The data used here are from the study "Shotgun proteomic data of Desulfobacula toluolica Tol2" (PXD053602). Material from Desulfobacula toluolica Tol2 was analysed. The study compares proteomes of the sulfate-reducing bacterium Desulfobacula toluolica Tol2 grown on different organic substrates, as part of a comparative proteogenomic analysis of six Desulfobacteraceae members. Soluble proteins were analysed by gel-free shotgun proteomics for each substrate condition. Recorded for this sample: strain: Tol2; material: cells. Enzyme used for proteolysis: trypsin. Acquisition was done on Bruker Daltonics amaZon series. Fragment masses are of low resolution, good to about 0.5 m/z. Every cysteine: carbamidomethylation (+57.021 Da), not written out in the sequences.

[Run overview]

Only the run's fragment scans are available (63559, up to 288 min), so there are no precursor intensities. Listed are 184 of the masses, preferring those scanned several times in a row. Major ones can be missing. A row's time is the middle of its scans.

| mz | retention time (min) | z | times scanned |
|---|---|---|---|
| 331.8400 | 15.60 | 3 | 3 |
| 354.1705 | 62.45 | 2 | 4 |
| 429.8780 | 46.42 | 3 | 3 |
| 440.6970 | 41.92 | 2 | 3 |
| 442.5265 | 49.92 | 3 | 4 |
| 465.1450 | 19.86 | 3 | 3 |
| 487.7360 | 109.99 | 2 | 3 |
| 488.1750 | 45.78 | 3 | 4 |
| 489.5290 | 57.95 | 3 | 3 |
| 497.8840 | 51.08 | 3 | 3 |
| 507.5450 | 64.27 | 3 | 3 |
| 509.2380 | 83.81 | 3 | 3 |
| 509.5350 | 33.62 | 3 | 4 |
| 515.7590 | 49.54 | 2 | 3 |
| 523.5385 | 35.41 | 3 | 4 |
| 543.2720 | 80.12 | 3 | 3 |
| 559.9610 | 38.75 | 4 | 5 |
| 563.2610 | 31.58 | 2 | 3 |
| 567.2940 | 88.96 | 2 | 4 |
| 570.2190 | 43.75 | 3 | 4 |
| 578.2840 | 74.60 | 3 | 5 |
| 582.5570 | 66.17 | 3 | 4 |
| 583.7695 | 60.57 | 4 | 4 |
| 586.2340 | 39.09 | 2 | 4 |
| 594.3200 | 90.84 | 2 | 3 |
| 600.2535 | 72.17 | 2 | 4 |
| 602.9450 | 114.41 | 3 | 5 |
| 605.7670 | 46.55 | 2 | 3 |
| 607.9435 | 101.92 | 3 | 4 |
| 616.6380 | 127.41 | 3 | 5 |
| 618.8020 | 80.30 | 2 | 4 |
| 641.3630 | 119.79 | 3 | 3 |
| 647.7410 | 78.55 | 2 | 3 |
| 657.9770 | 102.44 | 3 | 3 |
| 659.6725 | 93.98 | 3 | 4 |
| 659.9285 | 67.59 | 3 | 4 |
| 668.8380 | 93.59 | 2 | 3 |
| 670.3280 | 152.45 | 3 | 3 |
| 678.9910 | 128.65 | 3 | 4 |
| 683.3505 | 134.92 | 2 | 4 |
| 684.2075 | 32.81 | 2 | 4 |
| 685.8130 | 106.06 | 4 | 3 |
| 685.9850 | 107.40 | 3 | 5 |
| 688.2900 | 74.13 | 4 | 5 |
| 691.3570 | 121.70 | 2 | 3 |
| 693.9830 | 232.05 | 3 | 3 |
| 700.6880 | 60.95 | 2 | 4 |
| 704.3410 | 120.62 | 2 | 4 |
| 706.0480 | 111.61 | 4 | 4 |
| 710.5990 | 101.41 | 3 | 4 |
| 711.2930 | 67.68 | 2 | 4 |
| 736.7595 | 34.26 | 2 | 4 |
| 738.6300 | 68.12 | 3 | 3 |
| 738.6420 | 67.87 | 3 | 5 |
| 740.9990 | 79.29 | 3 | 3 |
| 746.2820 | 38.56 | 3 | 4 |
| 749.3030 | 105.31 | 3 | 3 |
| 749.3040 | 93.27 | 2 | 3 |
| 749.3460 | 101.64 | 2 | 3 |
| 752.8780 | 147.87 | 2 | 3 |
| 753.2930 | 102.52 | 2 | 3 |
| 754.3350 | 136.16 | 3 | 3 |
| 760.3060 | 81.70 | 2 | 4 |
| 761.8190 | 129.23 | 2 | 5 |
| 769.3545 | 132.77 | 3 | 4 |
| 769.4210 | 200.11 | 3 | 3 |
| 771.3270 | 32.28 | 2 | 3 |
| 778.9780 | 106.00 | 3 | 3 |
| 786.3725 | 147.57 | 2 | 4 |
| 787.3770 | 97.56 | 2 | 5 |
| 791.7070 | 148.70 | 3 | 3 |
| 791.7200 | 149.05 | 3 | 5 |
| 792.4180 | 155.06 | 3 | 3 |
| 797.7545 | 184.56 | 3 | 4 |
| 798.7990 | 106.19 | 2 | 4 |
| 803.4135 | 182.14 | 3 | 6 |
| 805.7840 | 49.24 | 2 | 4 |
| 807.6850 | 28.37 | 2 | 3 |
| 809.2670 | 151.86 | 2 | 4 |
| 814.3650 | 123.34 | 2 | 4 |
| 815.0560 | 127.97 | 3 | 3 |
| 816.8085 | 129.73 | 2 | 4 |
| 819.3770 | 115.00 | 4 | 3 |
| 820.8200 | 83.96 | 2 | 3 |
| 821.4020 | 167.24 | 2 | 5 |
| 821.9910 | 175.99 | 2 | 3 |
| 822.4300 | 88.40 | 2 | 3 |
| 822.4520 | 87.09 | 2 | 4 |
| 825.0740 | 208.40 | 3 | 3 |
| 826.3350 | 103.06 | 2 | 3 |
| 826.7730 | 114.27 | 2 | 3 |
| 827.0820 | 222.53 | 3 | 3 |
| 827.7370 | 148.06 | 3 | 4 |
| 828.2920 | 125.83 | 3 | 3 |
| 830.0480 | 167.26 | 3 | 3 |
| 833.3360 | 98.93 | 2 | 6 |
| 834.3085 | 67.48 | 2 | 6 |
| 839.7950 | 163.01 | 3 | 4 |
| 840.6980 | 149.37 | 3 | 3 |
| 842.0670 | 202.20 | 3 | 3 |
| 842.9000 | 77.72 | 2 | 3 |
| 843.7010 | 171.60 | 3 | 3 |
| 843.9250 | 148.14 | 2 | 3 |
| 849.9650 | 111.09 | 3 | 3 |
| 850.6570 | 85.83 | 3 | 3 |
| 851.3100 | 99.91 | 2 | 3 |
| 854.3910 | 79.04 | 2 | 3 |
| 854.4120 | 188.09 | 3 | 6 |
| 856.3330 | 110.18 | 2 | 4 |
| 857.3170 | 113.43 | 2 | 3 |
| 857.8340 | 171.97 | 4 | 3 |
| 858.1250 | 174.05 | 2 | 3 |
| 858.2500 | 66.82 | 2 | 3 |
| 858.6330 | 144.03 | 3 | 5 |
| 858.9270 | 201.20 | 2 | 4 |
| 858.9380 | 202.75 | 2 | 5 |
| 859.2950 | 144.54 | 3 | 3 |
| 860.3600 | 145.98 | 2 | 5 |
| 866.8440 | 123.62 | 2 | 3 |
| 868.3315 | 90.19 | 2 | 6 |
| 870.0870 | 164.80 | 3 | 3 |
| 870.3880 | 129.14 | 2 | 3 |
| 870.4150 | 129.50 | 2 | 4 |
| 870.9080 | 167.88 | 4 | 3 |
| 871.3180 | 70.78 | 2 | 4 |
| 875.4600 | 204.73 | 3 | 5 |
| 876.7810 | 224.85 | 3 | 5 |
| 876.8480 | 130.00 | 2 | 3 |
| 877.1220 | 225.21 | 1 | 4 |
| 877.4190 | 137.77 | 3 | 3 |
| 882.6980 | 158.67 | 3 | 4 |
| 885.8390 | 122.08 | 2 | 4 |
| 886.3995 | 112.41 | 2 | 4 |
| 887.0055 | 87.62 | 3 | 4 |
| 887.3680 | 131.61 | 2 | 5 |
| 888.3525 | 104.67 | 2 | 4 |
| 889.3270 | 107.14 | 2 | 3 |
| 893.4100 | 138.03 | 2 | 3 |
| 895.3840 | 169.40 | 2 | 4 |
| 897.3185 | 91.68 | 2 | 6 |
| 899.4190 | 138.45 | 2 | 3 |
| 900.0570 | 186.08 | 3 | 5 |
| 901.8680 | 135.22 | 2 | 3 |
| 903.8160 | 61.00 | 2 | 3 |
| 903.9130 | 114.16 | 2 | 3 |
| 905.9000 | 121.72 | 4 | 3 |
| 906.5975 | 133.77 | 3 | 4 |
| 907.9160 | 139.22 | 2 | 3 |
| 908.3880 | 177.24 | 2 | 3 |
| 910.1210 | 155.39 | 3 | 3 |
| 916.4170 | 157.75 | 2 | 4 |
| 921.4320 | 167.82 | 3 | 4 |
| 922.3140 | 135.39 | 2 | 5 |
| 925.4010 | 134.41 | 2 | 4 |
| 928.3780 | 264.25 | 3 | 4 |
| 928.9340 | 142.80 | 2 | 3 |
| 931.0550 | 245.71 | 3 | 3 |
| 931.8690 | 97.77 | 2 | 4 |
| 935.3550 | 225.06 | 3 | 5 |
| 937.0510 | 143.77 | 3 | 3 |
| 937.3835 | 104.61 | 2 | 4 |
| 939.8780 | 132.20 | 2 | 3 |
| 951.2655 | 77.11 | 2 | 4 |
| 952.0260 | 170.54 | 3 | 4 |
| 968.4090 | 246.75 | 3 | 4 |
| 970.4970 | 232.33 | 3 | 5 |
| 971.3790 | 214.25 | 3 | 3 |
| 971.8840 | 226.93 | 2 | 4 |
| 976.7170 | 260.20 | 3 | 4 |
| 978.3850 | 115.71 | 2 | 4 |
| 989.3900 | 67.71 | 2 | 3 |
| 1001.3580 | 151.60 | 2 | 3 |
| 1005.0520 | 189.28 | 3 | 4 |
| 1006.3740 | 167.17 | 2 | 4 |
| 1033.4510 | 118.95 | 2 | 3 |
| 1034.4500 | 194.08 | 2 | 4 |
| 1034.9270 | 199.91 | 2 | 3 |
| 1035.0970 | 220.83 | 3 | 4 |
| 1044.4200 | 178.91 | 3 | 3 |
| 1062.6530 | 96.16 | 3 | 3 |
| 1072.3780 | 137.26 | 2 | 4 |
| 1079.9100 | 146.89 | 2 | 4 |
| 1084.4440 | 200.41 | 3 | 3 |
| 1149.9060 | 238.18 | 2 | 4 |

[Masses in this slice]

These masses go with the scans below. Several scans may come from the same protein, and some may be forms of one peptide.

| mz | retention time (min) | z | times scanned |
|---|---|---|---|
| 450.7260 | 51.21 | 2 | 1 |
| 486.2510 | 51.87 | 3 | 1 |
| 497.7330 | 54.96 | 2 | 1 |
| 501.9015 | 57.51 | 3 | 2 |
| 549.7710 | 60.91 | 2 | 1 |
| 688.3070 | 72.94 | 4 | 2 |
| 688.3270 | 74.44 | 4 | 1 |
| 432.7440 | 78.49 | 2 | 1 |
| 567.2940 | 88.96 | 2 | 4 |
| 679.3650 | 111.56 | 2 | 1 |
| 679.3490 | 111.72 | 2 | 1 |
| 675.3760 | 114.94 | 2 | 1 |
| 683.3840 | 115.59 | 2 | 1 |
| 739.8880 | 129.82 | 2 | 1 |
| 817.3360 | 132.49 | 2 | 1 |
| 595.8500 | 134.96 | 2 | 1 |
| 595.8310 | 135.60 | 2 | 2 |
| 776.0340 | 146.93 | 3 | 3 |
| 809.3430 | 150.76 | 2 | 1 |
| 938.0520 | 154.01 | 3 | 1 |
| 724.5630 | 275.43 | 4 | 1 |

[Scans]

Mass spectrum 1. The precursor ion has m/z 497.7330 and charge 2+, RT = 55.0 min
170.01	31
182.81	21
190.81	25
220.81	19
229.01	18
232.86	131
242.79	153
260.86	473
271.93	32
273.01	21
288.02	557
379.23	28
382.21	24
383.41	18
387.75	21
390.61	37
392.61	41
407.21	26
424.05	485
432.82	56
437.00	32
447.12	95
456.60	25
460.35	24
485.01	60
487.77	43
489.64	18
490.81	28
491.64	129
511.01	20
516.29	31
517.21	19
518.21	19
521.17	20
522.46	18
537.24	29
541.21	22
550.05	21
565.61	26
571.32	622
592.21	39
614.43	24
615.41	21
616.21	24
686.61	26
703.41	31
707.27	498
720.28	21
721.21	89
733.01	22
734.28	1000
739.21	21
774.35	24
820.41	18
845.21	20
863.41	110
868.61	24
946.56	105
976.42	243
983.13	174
Identified fragments: 734.28 (y6) | 571.32 (y5) | 288.02 (y2) | 707.27 (b6) | 424.05 (b3) | 260.86 (b2) | 242.79 (b2-H2O) | 232.86 (a2) | 863.41 (y7) | 592.21 (b5) | 521.17 (b4)
ID: MEYPADIR
Posterior probability: 0.99
Could also be: none

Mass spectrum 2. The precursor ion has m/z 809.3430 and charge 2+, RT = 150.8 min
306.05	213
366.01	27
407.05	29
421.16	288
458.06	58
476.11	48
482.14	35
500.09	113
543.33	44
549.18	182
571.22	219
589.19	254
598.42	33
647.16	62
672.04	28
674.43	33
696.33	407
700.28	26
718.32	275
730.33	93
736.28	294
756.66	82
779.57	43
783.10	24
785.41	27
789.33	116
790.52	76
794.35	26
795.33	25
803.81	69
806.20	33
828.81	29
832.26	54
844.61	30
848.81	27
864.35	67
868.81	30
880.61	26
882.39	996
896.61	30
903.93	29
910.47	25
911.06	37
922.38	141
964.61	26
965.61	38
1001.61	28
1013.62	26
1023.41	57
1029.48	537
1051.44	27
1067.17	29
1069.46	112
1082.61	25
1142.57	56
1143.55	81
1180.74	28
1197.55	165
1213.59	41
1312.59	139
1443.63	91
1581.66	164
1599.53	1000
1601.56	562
Identified fragments: 882.39 (y7) | 1029.48 (y8) | 696.33 (y5) | 736.28 (b7) | 421.16 (y3) | 718.32 (b7-H2O) | 589.19 (b6) | 571.22 (b6-H2O) | 306.05 (y2) | 549.18 (y4) | 1197.55 (b11) | 922.38 (b9) | 1312.59 (b12) | 789.33 (b8-H2O) | 1069.46 (b10) | 730.33 (y12^2) | 1443.63 (b13) | 790.52 (b8-H2O M+1) | 864.35 (y7-H2O) | 458.06 (b5-H2O) | 1142.57 (y9) | 476.11 (b5) | 1213.59 (y10) | 1051.44 (b10-H2O) | 794.35 (y6-NH3)
ID: ASMDALFADFQDMR
Posterior probability: 0.99
Could also be: none

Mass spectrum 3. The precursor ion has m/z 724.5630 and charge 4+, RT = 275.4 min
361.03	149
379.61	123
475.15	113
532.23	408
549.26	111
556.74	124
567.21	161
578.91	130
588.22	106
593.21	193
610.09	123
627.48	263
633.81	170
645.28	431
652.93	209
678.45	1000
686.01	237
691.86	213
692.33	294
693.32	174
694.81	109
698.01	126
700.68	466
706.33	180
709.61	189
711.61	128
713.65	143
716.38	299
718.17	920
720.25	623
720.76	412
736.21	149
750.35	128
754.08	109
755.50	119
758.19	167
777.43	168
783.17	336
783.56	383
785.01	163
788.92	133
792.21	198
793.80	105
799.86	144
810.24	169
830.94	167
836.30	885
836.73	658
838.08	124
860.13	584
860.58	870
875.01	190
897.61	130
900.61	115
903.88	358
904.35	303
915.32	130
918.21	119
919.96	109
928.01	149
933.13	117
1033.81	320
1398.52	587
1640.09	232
Identified fragments: 678.45 (b12^2) | 836.73 (y21^3) | 720.25 (parent-H2O^4) | 1398.52 (y24^2) | 860.13 (y22^3) | 645.28 (y5) | 532.23 (y4) | 903.88 (y23^3) | 783.17 (y20^3) | 1033.81 (b18^2) | 652.93 (y11^2) | 758.19 (y6) | 915.32 (y16^2) | 933.13 (y24^3) | 475.15 (y3) | 549.26 (b5) | 919.96 (b16^2)
ID: VSMACCLNMCGAVHCSDIAILGYHR
Posterior probability: 0.99
Could also be: none

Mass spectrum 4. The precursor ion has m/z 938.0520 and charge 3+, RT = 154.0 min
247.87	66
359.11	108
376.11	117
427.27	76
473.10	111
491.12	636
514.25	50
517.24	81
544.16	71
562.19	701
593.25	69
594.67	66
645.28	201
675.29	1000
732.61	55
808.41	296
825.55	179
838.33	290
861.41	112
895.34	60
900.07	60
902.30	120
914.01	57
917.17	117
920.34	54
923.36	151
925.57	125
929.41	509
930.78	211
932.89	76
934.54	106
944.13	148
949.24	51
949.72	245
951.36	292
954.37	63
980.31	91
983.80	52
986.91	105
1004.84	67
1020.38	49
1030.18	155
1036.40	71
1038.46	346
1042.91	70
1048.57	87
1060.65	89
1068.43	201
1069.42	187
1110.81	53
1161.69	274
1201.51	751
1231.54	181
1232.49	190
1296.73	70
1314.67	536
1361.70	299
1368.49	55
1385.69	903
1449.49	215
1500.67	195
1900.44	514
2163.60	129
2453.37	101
Identified fragments: no assignments
ID: unknown

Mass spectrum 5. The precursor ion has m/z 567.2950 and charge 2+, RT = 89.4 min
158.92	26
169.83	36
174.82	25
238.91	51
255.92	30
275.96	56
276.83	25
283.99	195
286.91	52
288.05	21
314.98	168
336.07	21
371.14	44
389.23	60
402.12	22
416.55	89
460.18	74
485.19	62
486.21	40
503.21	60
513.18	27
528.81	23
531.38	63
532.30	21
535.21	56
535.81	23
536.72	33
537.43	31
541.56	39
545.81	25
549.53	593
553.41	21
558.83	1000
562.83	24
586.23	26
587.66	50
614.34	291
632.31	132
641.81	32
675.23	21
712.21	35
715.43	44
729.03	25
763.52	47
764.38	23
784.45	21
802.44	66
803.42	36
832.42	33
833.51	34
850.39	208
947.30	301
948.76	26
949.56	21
Identified fragments: 947.30 (y9) | 614.34 (y6-H2O) | 850.39 (y8) | 283.99 (b2) | 632.31 (y6) | 416.55 (y8-H2O^2) | 460.18 (y4) | 531.38 (y5) | 389.23 (y3) | 275.96 (y2) | 832.42 (y8-H2O) | 513.18 (y5-H2O) | 532.30 (y5 M+1)
ID: WPSMTAAITR
Posterior probability: 0.99
Could also be: none

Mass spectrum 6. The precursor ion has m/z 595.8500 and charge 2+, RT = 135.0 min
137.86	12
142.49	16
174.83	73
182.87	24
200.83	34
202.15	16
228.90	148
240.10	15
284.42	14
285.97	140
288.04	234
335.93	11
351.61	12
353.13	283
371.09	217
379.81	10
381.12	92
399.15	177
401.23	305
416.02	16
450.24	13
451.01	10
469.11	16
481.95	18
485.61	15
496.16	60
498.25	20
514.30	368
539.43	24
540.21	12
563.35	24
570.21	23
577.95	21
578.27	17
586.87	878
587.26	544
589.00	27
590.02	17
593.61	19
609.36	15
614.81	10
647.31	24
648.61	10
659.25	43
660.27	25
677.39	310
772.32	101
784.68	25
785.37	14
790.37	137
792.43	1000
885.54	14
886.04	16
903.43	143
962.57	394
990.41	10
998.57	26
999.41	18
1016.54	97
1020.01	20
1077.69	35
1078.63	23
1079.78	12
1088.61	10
Identified fragments: 792.43 (y6) | 586.87 (parent-H2O^2) | 962.57 (y8) | 514.30 (y4) | 677.39 (y5) | 401.23 (y3) | 288.04 (y2) | 371.09 (a4) | 399.15 (b4) | 228.90 (b2) | 903.43 (b8) | 285.97 (b3) | 790.37 (b7) | 772.32 (b7-H2O) | 1016.54 (b9) | 381.12 (b4-H2O) | 496.16 (b5-H2O) | 659.25 (b6-H2O) | 1077.69 (y9) | 998.57 (b9-H2O) | 539.43 (y9^2) | 1078.63 (y9 M+1) | 999.41 (b9-H2O M+1)
ID: IDGIDYLILR
Posterior probability: 0.99
Could also be: none

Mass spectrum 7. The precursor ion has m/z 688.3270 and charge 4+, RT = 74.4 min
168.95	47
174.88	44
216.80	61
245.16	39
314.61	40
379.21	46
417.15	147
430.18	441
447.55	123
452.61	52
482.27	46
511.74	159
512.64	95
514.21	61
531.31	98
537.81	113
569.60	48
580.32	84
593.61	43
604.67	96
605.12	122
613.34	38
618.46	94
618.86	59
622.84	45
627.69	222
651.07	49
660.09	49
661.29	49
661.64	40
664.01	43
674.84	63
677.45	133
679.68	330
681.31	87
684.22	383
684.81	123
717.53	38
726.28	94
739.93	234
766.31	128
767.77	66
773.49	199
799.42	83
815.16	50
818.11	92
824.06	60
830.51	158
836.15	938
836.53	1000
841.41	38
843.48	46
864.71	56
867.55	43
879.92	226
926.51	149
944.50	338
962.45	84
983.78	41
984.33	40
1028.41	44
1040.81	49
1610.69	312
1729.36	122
Identified fragments: 836.53 (y21^3) | 684.22 (parent-H2O^4) | 1610.69 (y13) | 739.93 (y18^3) | 879.92 (y22^3) | 773.49 (y19^3) | 511.74 (y8^2) | 766.31 (b7-H2O) | 605.12 (y10^2) | 537.81 (y13^3) | 618.46 (y15^3) | 726.28 (y12^2) | 580.32 (y5-NH3) | 514.21 (b9^2) | 1040.81 (y17^2) | 661.29 (y11^2) | 651.07 (b11^2) | 379.21 (y6^2) | 482.27 (y4) | 984.33 (y16^2) | 245.16 (b2)
ID: LMSTTHINEICEIADKHCDGHLR
Posterior probability: 0.99
Could also be: none

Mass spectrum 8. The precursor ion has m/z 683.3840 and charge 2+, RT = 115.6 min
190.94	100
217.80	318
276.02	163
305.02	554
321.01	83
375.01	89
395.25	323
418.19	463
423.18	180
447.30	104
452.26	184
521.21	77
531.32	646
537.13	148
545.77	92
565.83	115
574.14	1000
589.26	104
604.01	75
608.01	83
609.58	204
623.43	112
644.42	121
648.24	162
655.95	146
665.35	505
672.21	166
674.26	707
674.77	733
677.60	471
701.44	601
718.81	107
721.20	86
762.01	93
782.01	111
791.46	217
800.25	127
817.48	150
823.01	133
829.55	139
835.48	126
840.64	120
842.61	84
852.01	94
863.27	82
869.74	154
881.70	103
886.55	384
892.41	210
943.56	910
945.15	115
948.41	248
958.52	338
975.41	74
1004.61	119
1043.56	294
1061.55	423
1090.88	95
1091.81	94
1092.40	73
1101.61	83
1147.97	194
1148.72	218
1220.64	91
Identified fragments: 574.14 (y12^2) | 943.56 (y10) | 674.77 (parent-H2O^2) | 531.32 (y5) | 701.44 (y7) | 305.02 (y3) | 665.35 (b7) | 418.19 (y4) | 1061.55 (b11) | 886.55 (y9) | 395.25 (a4) | 1043.56 (b11-H2O) | 948.41 (b10) | 1148.72 (b12) | 452.26 (a5) | 423.18 (b4) | 276.02 (b3) | 648.24 (b7-NH3) | 817.48 (b9-H2O) | 537.13 (b6) | 829.55 (y8) | 835.48 (b9) | 644.42 (y6) | 190.94 (a2) | 545.77 (y11^2)
ID: FAGFGGQGILLSAK
Posterior probability: 0.99
Could also be: none

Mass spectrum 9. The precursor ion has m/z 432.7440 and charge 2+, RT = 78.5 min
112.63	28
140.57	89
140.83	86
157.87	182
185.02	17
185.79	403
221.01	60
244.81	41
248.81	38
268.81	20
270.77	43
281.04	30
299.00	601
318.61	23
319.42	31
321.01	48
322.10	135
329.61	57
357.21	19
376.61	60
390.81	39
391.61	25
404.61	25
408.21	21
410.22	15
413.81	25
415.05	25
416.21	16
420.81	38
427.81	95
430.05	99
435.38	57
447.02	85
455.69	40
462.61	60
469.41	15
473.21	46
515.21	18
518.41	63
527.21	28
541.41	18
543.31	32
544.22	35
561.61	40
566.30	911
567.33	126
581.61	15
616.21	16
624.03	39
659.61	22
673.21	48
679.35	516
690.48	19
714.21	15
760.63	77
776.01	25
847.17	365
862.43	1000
Identified fragments: 566.30 (y4) | 299.00 (b3) | 679.35 (y5) | 185.79 (b2) | 157.87 (a2 or y1-NH3) | 322.10 (y2) | 567.33 (y4 M+1) | 430.05 (b4) | 435.38 (y3) | 673.21 (b6-NH3) | 543.31 (b5) | 281.04 (b3-H2O)
ID: NAIMIFR
Posterior probability: 0.95
Could also be: none

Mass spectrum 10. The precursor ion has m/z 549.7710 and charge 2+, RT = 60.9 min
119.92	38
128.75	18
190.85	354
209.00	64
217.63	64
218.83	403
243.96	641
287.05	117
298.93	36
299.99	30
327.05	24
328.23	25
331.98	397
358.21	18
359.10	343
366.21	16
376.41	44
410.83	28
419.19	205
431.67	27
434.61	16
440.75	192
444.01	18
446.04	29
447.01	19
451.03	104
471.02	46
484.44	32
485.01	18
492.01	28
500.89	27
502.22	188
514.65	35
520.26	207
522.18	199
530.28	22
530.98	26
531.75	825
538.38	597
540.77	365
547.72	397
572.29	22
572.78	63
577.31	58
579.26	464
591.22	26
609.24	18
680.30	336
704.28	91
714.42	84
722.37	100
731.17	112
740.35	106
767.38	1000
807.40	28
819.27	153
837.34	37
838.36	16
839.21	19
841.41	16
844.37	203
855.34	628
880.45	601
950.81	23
Identified fragments: 767.38 (y7) | 243.96 (y2) | 855.34 (b8) | 880.45 (y8) | 579.26 (y5) | 540.77 (parent-H2O^2) | 359.10 (y3) | 680.30 (y6) | 520.26 (b5) | 419.19 (b4) | 522.18 (y4) | 440.75 (y8^2) | 502.22 (b5-H2O) | 740.35 (b7) | 722.37 (b7-H2O) | 577.31 (b6) | 119.92 (imm(F)) | 837.34 (b8-H2O) | 431.67 (y8-H2O^2)
ID: AFISTGYDPK
Posterior probability: 0.99
Could also be: none

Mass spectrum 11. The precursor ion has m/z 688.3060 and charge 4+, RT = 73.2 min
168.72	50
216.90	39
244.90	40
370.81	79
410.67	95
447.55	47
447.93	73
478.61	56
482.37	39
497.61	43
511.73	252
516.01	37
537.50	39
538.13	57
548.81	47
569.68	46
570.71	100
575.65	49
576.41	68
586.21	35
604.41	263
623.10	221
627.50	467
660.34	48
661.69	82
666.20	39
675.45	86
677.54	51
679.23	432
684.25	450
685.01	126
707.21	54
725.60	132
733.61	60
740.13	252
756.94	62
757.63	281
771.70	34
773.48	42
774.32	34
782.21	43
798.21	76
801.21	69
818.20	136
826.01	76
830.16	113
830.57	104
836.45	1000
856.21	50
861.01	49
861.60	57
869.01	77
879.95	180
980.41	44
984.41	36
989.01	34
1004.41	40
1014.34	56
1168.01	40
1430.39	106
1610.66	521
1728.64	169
The same precursor as scan 7. Recurring here: scan 7's b2, y4, y8^2, y11^2, y13, y19^3, y21^3 and y22^3.
Identified fragments: 836.45 (y21^3) | 1610.66 (y13) | 511.73 (y8^2) | 740.13 (y6-NH3 or y18^3) | 879.95 (y22^3) | 1728.64 (b15) | 725.60 (y12^2) | 830.16 (y21-H2O^3) | 570.71 (b10^2) | 661.69 (y11^2) | 447.93 (y7^2) | 773.48 (y19^3) | 244.90 (b2) | 1004.41 (y8-H2O) | 482.37 (y4) | 771.70 (b13^2)
ID: LMSTTHINEICEIADKHCDGHLR
Posterior probability: 0.99
Could also be: none

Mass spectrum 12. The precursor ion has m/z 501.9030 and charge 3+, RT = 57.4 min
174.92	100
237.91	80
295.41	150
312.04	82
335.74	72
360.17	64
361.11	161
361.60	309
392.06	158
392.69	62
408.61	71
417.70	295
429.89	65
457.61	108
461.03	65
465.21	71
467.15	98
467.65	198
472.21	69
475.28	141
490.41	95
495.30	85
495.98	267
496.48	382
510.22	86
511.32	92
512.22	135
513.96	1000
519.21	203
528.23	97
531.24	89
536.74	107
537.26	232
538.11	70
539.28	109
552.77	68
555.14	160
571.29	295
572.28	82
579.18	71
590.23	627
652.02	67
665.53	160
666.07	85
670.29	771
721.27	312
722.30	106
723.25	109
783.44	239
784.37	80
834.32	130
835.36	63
Identified fragments: 670.29 (b6) | 590.23 (y4) | 721.27 (y5) | 361.60 (y5^2) | 417.70 (y6^2) | 571.29 (b5) | 495.98 (parent-H2O^3) | 783.44 (b7) | 665.53 (b11^2 or y11-H2O^2) | 392.06 (b7^2) | 475.28 (y3) | 834.32 (y6) | 722.30 (y5 M+1) | 467.15 (y7^2) | 312.04 (y2 or y7^3) | 572.28 (b5 M+1) | 784.37 (b7 M+1) | 335.74 (b6^2) | 552.77 (y9^2) | 835.36 (y6 M+1)
ID: REDGIVLMDYHR
Posterior probability: 0.99
Could also be: none

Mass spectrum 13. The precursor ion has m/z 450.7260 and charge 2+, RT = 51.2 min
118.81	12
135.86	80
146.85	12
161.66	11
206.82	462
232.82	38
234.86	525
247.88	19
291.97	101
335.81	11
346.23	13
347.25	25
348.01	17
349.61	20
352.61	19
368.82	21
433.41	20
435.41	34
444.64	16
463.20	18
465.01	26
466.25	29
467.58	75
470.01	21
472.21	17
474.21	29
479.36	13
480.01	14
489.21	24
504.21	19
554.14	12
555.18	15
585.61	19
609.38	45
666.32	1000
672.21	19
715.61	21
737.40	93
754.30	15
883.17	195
Identified fragments: 666.32 (y6) | 234.86 (b2) | 206.82 (a2) | 291.97 (b3) | 737.40 (y7) | 609.38 (y5) | 347.25 (y3)
ID: YAGFDVTK
Posterior probability: 0.98
Could also be: none

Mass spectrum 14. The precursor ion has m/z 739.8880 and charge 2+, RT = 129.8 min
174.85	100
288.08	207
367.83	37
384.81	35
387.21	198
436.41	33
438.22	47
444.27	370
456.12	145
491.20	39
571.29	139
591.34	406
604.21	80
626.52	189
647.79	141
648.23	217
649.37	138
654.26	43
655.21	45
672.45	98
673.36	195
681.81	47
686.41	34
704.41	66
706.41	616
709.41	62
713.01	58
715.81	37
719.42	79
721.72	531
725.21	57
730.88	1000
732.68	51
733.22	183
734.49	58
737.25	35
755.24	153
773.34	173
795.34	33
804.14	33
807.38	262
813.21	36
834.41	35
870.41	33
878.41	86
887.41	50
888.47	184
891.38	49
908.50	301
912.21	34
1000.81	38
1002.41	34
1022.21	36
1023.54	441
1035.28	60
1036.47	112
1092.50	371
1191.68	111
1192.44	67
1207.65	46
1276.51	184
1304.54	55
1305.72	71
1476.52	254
Identified fragments: 730.88 (parent-H2O^2) | 706.41 (y6) | 1023.54 (y9) | 591.34 (y5) | 1092.50 (b11) | 444.27 (y4) | 908.50 (y8) | 807.38 (y7) | 648.23 (y12^2) | 288.08 (y2) | 387.21 (y3) | 888.47 (b9) | 773.34 (b8) | 755.24 (b8-H2O) | 456.12 (b5) | 571.29 (b6) | 1191.68 (b12) | 672.45 (b7) | 604.21 (y11^2) | 704.41 (y13^2) | 1304.54 (b13) | 891.38 (y8-NH3) | 438.22 (b5-H2O) | 1207.65 (y11) | 654.26 (b7-H2O) | 870.41 (b9-H2O)
ID: ALSLADTTDFGVLR
Posterior probability: 0.99
Could also be: none

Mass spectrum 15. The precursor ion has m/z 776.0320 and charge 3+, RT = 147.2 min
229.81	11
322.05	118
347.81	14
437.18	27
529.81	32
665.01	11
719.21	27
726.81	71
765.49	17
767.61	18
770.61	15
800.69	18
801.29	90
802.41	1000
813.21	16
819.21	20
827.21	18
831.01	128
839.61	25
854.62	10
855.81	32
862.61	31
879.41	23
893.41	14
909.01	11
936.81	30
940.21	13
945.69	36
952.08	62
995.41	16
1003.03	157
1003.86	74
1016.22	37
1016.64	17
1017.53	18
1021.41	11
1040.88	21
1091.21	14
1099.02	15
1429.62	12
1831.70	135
Identified fragments: 1003.03 (b16^2) | 1831.70 (y14) | 831.01 (b13^2) | 322.05 (y2) | 952.08 (y15^2) | 1016.22 (y16^2) | 945.69 (b15^2) | 437.18 (y3) | 1429.62 (y11)
ID: FFEACELEFTHHLIDDFR
Posterior probability: 0.90
Could also be: none

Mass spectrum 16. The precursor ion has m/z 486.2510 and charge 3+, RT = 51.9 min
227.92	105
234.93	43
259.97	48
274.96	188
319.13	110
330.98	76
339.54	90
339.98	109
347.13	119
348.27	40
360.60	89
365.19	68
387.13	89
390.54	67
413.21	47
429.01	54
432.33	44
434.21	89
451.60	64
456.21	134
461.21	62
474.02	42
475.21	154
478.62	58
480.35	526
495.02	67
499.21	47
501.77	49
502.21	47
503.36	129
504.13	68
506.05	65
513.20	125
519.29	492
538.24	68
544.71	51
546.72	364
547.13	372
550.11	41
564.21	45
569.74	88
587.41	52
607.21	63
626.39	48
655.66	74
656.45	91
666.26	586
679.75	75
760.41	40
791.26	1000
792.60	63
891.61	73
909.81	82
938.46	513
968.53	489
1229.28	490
Identified fragments: 791.26 (b7) | 666.26 (y6) | 480.35 (parent-H2O^3) | 938.46 (b8) | 519.29 (y5) | 1229.28 (y11) | 547.13 (y10^2) | 274.96 (b5^2) | 513.20 (b9^2) | 347.13 (b3-H2O) | 319.13 (y3) | 339.98 (b6^2) | 227.92 (b2) | 387.13 (b7-H2O^2) | 434.21 (a4) | 569.74 (b10^2) | 365.19 (b3) | 502.21 (y5-NH3) | 432.33 (y4)
ID: VKHPSELFSIGDK
Posterior probability: 0.99
Could also be: none

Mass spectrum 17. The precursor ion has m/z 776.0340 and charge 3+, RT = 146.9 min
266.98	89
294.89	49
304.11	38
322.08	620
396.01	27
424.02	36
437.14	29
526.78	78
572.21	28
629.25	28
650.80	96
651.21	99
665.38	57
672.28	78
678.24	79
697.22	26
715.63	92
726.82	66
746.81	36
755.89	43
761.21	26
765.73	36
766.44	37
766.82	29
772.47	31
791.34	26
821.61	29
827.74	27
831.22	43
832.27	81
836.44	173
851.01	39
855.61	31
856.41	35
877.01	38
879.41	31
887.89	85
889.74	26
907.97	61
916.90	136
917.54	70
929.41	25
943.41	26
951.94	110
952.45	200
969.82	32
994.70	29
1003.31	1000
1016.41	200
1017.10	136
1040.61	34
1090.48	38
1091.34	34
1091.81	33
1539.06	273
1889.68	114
The same precursor as scan 15 and at about the same time. Recurring here: that scan's b13^2, b16^2, y2, y3, y15^2 and y16^2.
Identified fragments: 1003.31 (b16^2) | 322.08 (y2) | 1016.41 (y16^2) | 836.44 (y13^2) | 916.90 (y14^2) | 1889.68 (b15) | 951.94 (y15^2) | 651.21 (y10^2) | 715.63 (y11^2) | 266.98 (a2) | 887.89 (b14^2) | 526.78 (y8^2) | 665.38 (y5) | 294.89 (b2) | 831.22 (b13^2) | 304.11 (y2-H2O) | 424.02 (b3) | 765.73 (b12-H2O^2) | 437.14 (y3) | 396.01 (a3) | 697.22 (b11-H2O^2) | 761.21 (y6-NH3)
ID: FFEACELEFTHHLIDDFR
Posterior probability: 0.99
Could also be: none

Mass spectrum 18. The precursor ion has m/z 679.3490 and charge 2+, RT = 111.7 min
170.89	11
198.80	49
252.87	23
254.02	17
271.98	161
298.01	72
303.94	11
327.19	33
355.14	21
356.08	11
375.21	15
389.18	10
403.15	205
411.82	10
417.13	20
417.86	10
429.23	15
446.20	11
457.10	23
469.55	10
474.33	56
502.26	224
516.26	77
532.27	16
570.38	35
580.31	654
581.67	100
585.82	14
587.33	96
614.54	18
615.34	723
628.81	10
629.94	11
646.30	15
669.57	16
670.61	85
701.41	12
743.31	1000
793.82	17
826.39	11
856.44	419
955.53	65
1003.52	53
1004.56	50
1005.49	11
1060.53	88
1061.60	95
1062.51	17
Identified fragments: 743.31 (y6) | 615.34 (b6) | 580.31 (y10^2) | 856.44 (y7) | 502.26 (b5) | 403.15 (y3) | 271.98 (y2) | 587.33 (a6) | 1060.53 (y9) | 670.61 (parent-H2O^2) | 955.53 (b9) | 474.33 (a5) | 1003.52 (y8) | 327.19 (a4) | 355.14 (b4) | 646.30 (y5)
ID: VVVGFLPNEMPR
Posterior probability: 0.99
Could also be: none

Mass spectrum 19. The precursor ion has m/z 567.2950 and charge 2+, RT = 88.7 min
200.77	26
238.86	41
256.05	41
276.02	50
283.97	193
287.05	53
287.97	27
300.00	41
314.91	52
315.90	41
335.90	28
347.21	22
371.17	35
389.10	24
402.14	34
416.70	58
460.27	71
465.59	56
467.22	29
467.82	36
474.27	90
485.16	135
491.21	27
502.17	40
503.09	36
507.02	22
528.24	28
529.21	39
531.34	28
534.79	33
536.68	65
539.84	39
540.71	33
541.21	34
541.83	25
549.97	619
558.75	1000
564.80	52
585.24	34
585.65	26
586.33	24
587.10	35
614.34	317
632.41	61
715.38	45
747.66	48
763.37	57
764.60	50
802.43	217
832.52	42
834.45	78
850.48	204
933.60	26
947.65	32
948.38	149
The same precursor as scan 5. The peaks in common include that scan's b2, y2, y3, y4, y5, y6 and y8.
Identified fragments: 614.34 (y6-H2O) | 850.48 (y8) | 283.97 (b2) | 485.16 (b4-NH3) | 474.27 (a4 or y9^2) | 460.27 (y4) | 632.41 (y6) | 763.37 (y7) | 276.02 (y2) | 256.05 (a2) | 502.17 (b4) | 585.24 (b5-H2O) | 531.34 (y5) | 389.10 (y3)
ID: WPSMTAAITR
Posterior probability: 0.99
Could also be: none

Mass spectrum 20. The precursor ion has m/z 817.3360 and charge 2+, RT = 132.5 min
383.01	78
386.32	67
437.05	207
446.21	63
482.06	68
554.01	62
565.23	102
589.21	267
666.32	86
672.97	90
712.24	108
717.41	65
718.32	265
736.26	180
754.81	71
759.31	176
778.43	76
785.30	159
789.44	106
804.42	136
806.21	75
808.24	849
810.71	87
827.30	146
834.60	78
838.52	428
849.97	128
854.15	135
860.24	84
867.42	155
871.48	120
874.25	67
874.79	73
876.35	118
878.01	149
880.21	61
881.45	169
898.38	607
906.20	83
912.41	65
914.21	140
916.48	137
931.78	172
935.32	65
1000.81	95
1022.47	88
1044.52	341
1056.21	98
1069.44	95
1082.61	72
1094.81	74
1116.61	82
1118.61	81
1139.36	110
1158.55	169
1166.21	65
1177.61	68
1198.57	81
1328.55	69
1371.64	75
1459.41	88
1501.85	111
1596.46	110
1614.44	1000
Relative to scan 2, the neutral mass is about 15.99 Da heavier. The peaks in common include that scan's b6, b7 and b10. Shifted by that mass: that scan's b13 to 1459.41, y3 to 437.05, y4 to 565.23, y5 to 712.24, y7 to 898.38.
Identified fragments: 808.24 (parent-H2O^2) | 898.38 (y7) | 589.21 (b6) | 718.32 (b7-H2O) | 437.05 (y3) | 736.26 (b7) | 1158.55 (y9) | 827.30 (y6) | 712.24 (y5) | 565.23 (y4) | 1069.44 (b10) | 672.97 (y11^2) | 1459.41 (b13) | 880.21 (y7-H2O)
ID: ASMDALFADFQDM[Oxidation]R
Posterior probability: 0.99
Could also be: none

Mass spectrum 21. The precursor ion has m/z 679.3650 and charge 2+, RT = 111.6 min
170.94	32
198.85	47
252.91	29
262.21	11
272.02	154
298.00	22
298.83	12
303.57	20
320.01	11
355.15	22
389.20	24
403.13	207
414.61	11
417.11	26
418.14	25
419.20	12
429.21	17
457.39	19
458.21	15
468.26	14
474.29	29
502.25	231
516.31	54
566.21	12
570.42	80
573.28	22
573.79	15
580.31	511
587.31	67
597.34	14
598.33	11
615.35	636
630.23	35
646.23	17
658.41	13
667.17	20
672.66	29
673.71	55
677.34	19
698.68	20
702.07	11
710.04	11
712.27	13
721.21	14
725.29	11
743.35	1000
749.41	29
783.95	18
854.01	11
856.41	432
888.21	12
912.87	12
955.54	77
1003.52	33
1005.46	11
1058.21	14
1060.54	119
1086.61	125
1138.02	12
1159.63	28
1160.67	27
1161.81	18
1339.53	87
The same precursor as scan 18 and at about the same time. Shared peaks include scan 18's b9, y2, y3, y6, y7, y8, y9 and y10^2.
Identified fragments: 743.35 (y6) | 615.35 (b6) | 580.31 (y10^2) | 856.41 (y7) | 502.25 (b5) | 403.13 (y3) | 272.02 (y2) | 1086.61 (b10) | 1060.54 (y9) | 955.54 (b9) | 587.31 (a6) | 1003.52 (y8) | 474.29 (a5) | 1159.63 (y10) | 355.15 (b4)
ID: VVVGFLPNEMPR
Posterior probability: 0.99
Could also be: none

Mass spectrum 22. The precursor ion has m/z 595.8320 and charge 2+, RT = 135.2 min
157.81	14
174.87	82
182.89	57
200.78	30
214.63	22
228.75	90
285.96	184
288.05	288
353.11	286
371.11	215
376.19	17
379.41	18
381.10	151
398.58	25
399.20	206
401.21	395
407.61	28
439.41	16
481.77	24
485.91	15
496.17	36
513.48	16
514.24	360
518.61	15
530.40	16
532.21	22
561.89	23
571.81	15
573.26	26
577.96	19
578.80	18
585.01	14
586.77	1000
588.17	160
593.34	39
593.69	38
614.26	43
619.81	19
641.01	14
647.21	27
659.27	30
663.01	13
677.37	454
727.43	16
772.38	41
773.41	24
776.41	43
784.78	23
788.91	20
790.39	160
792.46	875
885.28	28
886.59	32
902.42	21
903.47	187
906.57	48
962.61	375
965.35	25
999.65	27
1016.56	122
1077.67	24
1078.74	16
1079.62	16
The same precursor as scan 6 and at about the same time. Shared peaks include that scan's b8, b9, y2, y3, y5, y6, y8 and y9.
Identified fragments: 586.77 (parent-H2O^2) | 792.46 (y6) | 677.37 (y5) | 401.21 (y3) | 962.61 (y8) | 514.24 (b5 or y4) | 288.05 (y2) | 371.11 (a4) | 399.20 (b4) | 903.47 (b8) | 285.96 (b3) | 790.39 (b7) | 381.10 (b4-H2O) | 1016.56 (b9) | 174.87 (y1) | 772.38 (b7-H2O) | 496.17 (b5-H2O) | 659.27 (b6-H2O) | 481.77 (y8^2) | 773.41 (b7-H2O M+1) | 1077.67 (y9) | 1078.74 (y9 M+1)
ID: IDGIDYLILR
Posterior probability: 0.99
Could also be: none

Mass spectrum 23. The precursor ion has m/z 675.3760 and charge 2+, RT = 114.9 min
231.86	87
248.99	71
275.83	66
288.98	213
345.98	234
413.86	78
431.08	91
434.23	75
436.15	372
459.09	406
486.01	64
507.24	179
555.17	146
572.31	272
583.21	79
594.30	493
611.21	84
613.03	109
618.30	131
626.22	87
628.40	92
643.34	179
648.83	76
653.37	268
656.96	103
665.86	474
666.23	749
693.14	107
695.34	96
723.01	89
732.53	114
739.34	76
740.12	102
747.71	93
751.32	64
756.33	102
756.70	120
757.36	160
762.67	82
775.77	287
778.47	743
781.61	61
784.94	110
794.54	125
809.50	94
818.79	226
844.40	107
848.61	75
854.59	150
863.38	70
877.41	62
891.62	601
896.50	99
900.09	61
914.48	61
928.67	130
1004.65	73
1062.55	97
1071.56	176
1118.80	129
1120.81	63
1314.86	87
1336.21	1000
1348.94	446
Identified fragments: 666.23 (parent-H2O^2) | 778.47 (y8) | 891.62 (y9) | 594.30 (y6) | 459.09 (b4) | 436.15 (y4) | 572.31 (b5) | 345.98 (b3) | 288.98 (y3) | 507.24 (y5) | 643.34 (b6) | 555.17 (b5-NH3) | 1118.80 (y11) | 756.33 (b7) | 896.50 (b9-H2O) | 431.08 (a4) | 231.86 (b2) | 626.22 (b6-NH3) | 739.34 (b7-NH3) | 1004.65 (y10) | 914.48 (b9)
ID: CANIIALSAFAAK
Posterior probability: 0.99
Could also be: none

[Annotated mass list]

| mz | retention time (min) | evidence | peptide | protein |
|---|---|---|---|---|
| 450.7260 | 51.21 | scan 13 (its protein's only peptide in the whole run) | YAGFDVTK | rpmE (rests on one peptide) |
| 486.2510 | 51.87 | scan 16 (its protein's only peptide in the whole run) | VKHPSELFSIGDK | rpsA2 (rests on one peptide) |
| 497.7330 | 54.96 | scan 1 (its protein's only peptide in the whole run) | MEYPADIR | mvhD5 (rests on one peptide) |
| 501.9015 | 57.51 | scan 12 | REDGIVLMDYHR | dsrO |
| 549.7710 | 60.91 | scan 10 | AFISTGYDPK | dsrB |
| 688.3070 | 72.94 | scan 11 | LMSTTHINEICEIADKHCDGHLR | dsrB |
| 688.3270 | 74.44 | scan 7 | LMSTTHINEICEIADKHCDGHLR | dsrB |
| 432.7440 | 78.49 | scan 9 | NAIMIFR | ACT domain protein (K0NGG3) |
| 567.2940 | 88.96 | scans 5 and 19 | WPSMTAAITR | dsrB |
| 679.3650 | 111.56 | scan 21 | VVVGFLPNEMPR | dsrB |
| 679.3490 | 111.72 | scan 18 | VVVGFLPNEMPR | dsrB |
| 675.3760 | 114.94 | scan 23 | CANIIALSAFAAK | korC |
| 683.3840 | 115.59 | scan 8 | FAGFGGQGILLSAK | korC |
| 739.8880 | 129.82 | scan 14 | ALSLADTTDFGVLR | ACT domain protein (K0NGG3) |
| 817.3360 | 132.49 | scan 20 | ASMDALFADFQDM[Oxidation]R | dsrB |
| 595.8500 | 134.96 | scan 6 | IDGIDYLILR | groS |
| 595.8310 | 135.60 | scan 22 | IDGIDYLILR | groS |
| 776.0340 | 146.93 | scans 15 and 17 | FFEACELEFTHHLIDDFR | dsrB |
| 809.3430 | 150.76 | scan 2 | ASMDALFADFQDMR | dsrB |
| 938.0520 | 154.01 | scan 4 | unknown | - |
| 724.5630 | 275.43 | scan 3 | VSMACCLNMCGAVHCSDIAILGYHR | dsrB |

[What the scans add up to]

- Scans 2, 3, 5, 7, 10, 11, 15, 17, 18, 19, 20 and 21: 7 peptides of DsrB: sulfite reductase, dissimilatory-type, beta subunit (dsrB, K0NCW7). These scans cover residues 2-11, 72-94, 164-177, 184-208, 302-323 and 350-367 of its 382 residues.
- Scans 8 and 23: 2 peptides of KorC: pyruvate/ketoisovalerate ferredoxin oxidoreductase, gamma subunit (korC, K0NIS2). These scans cover residues 7-20 and 126-138 of its 179 residues.
- Scans 9 and 14: 2 peptides of ACT domain protein (TOL2_C18390, K0NGG3). These scans cover residues 33-46 and 110-116 of its 143 residues.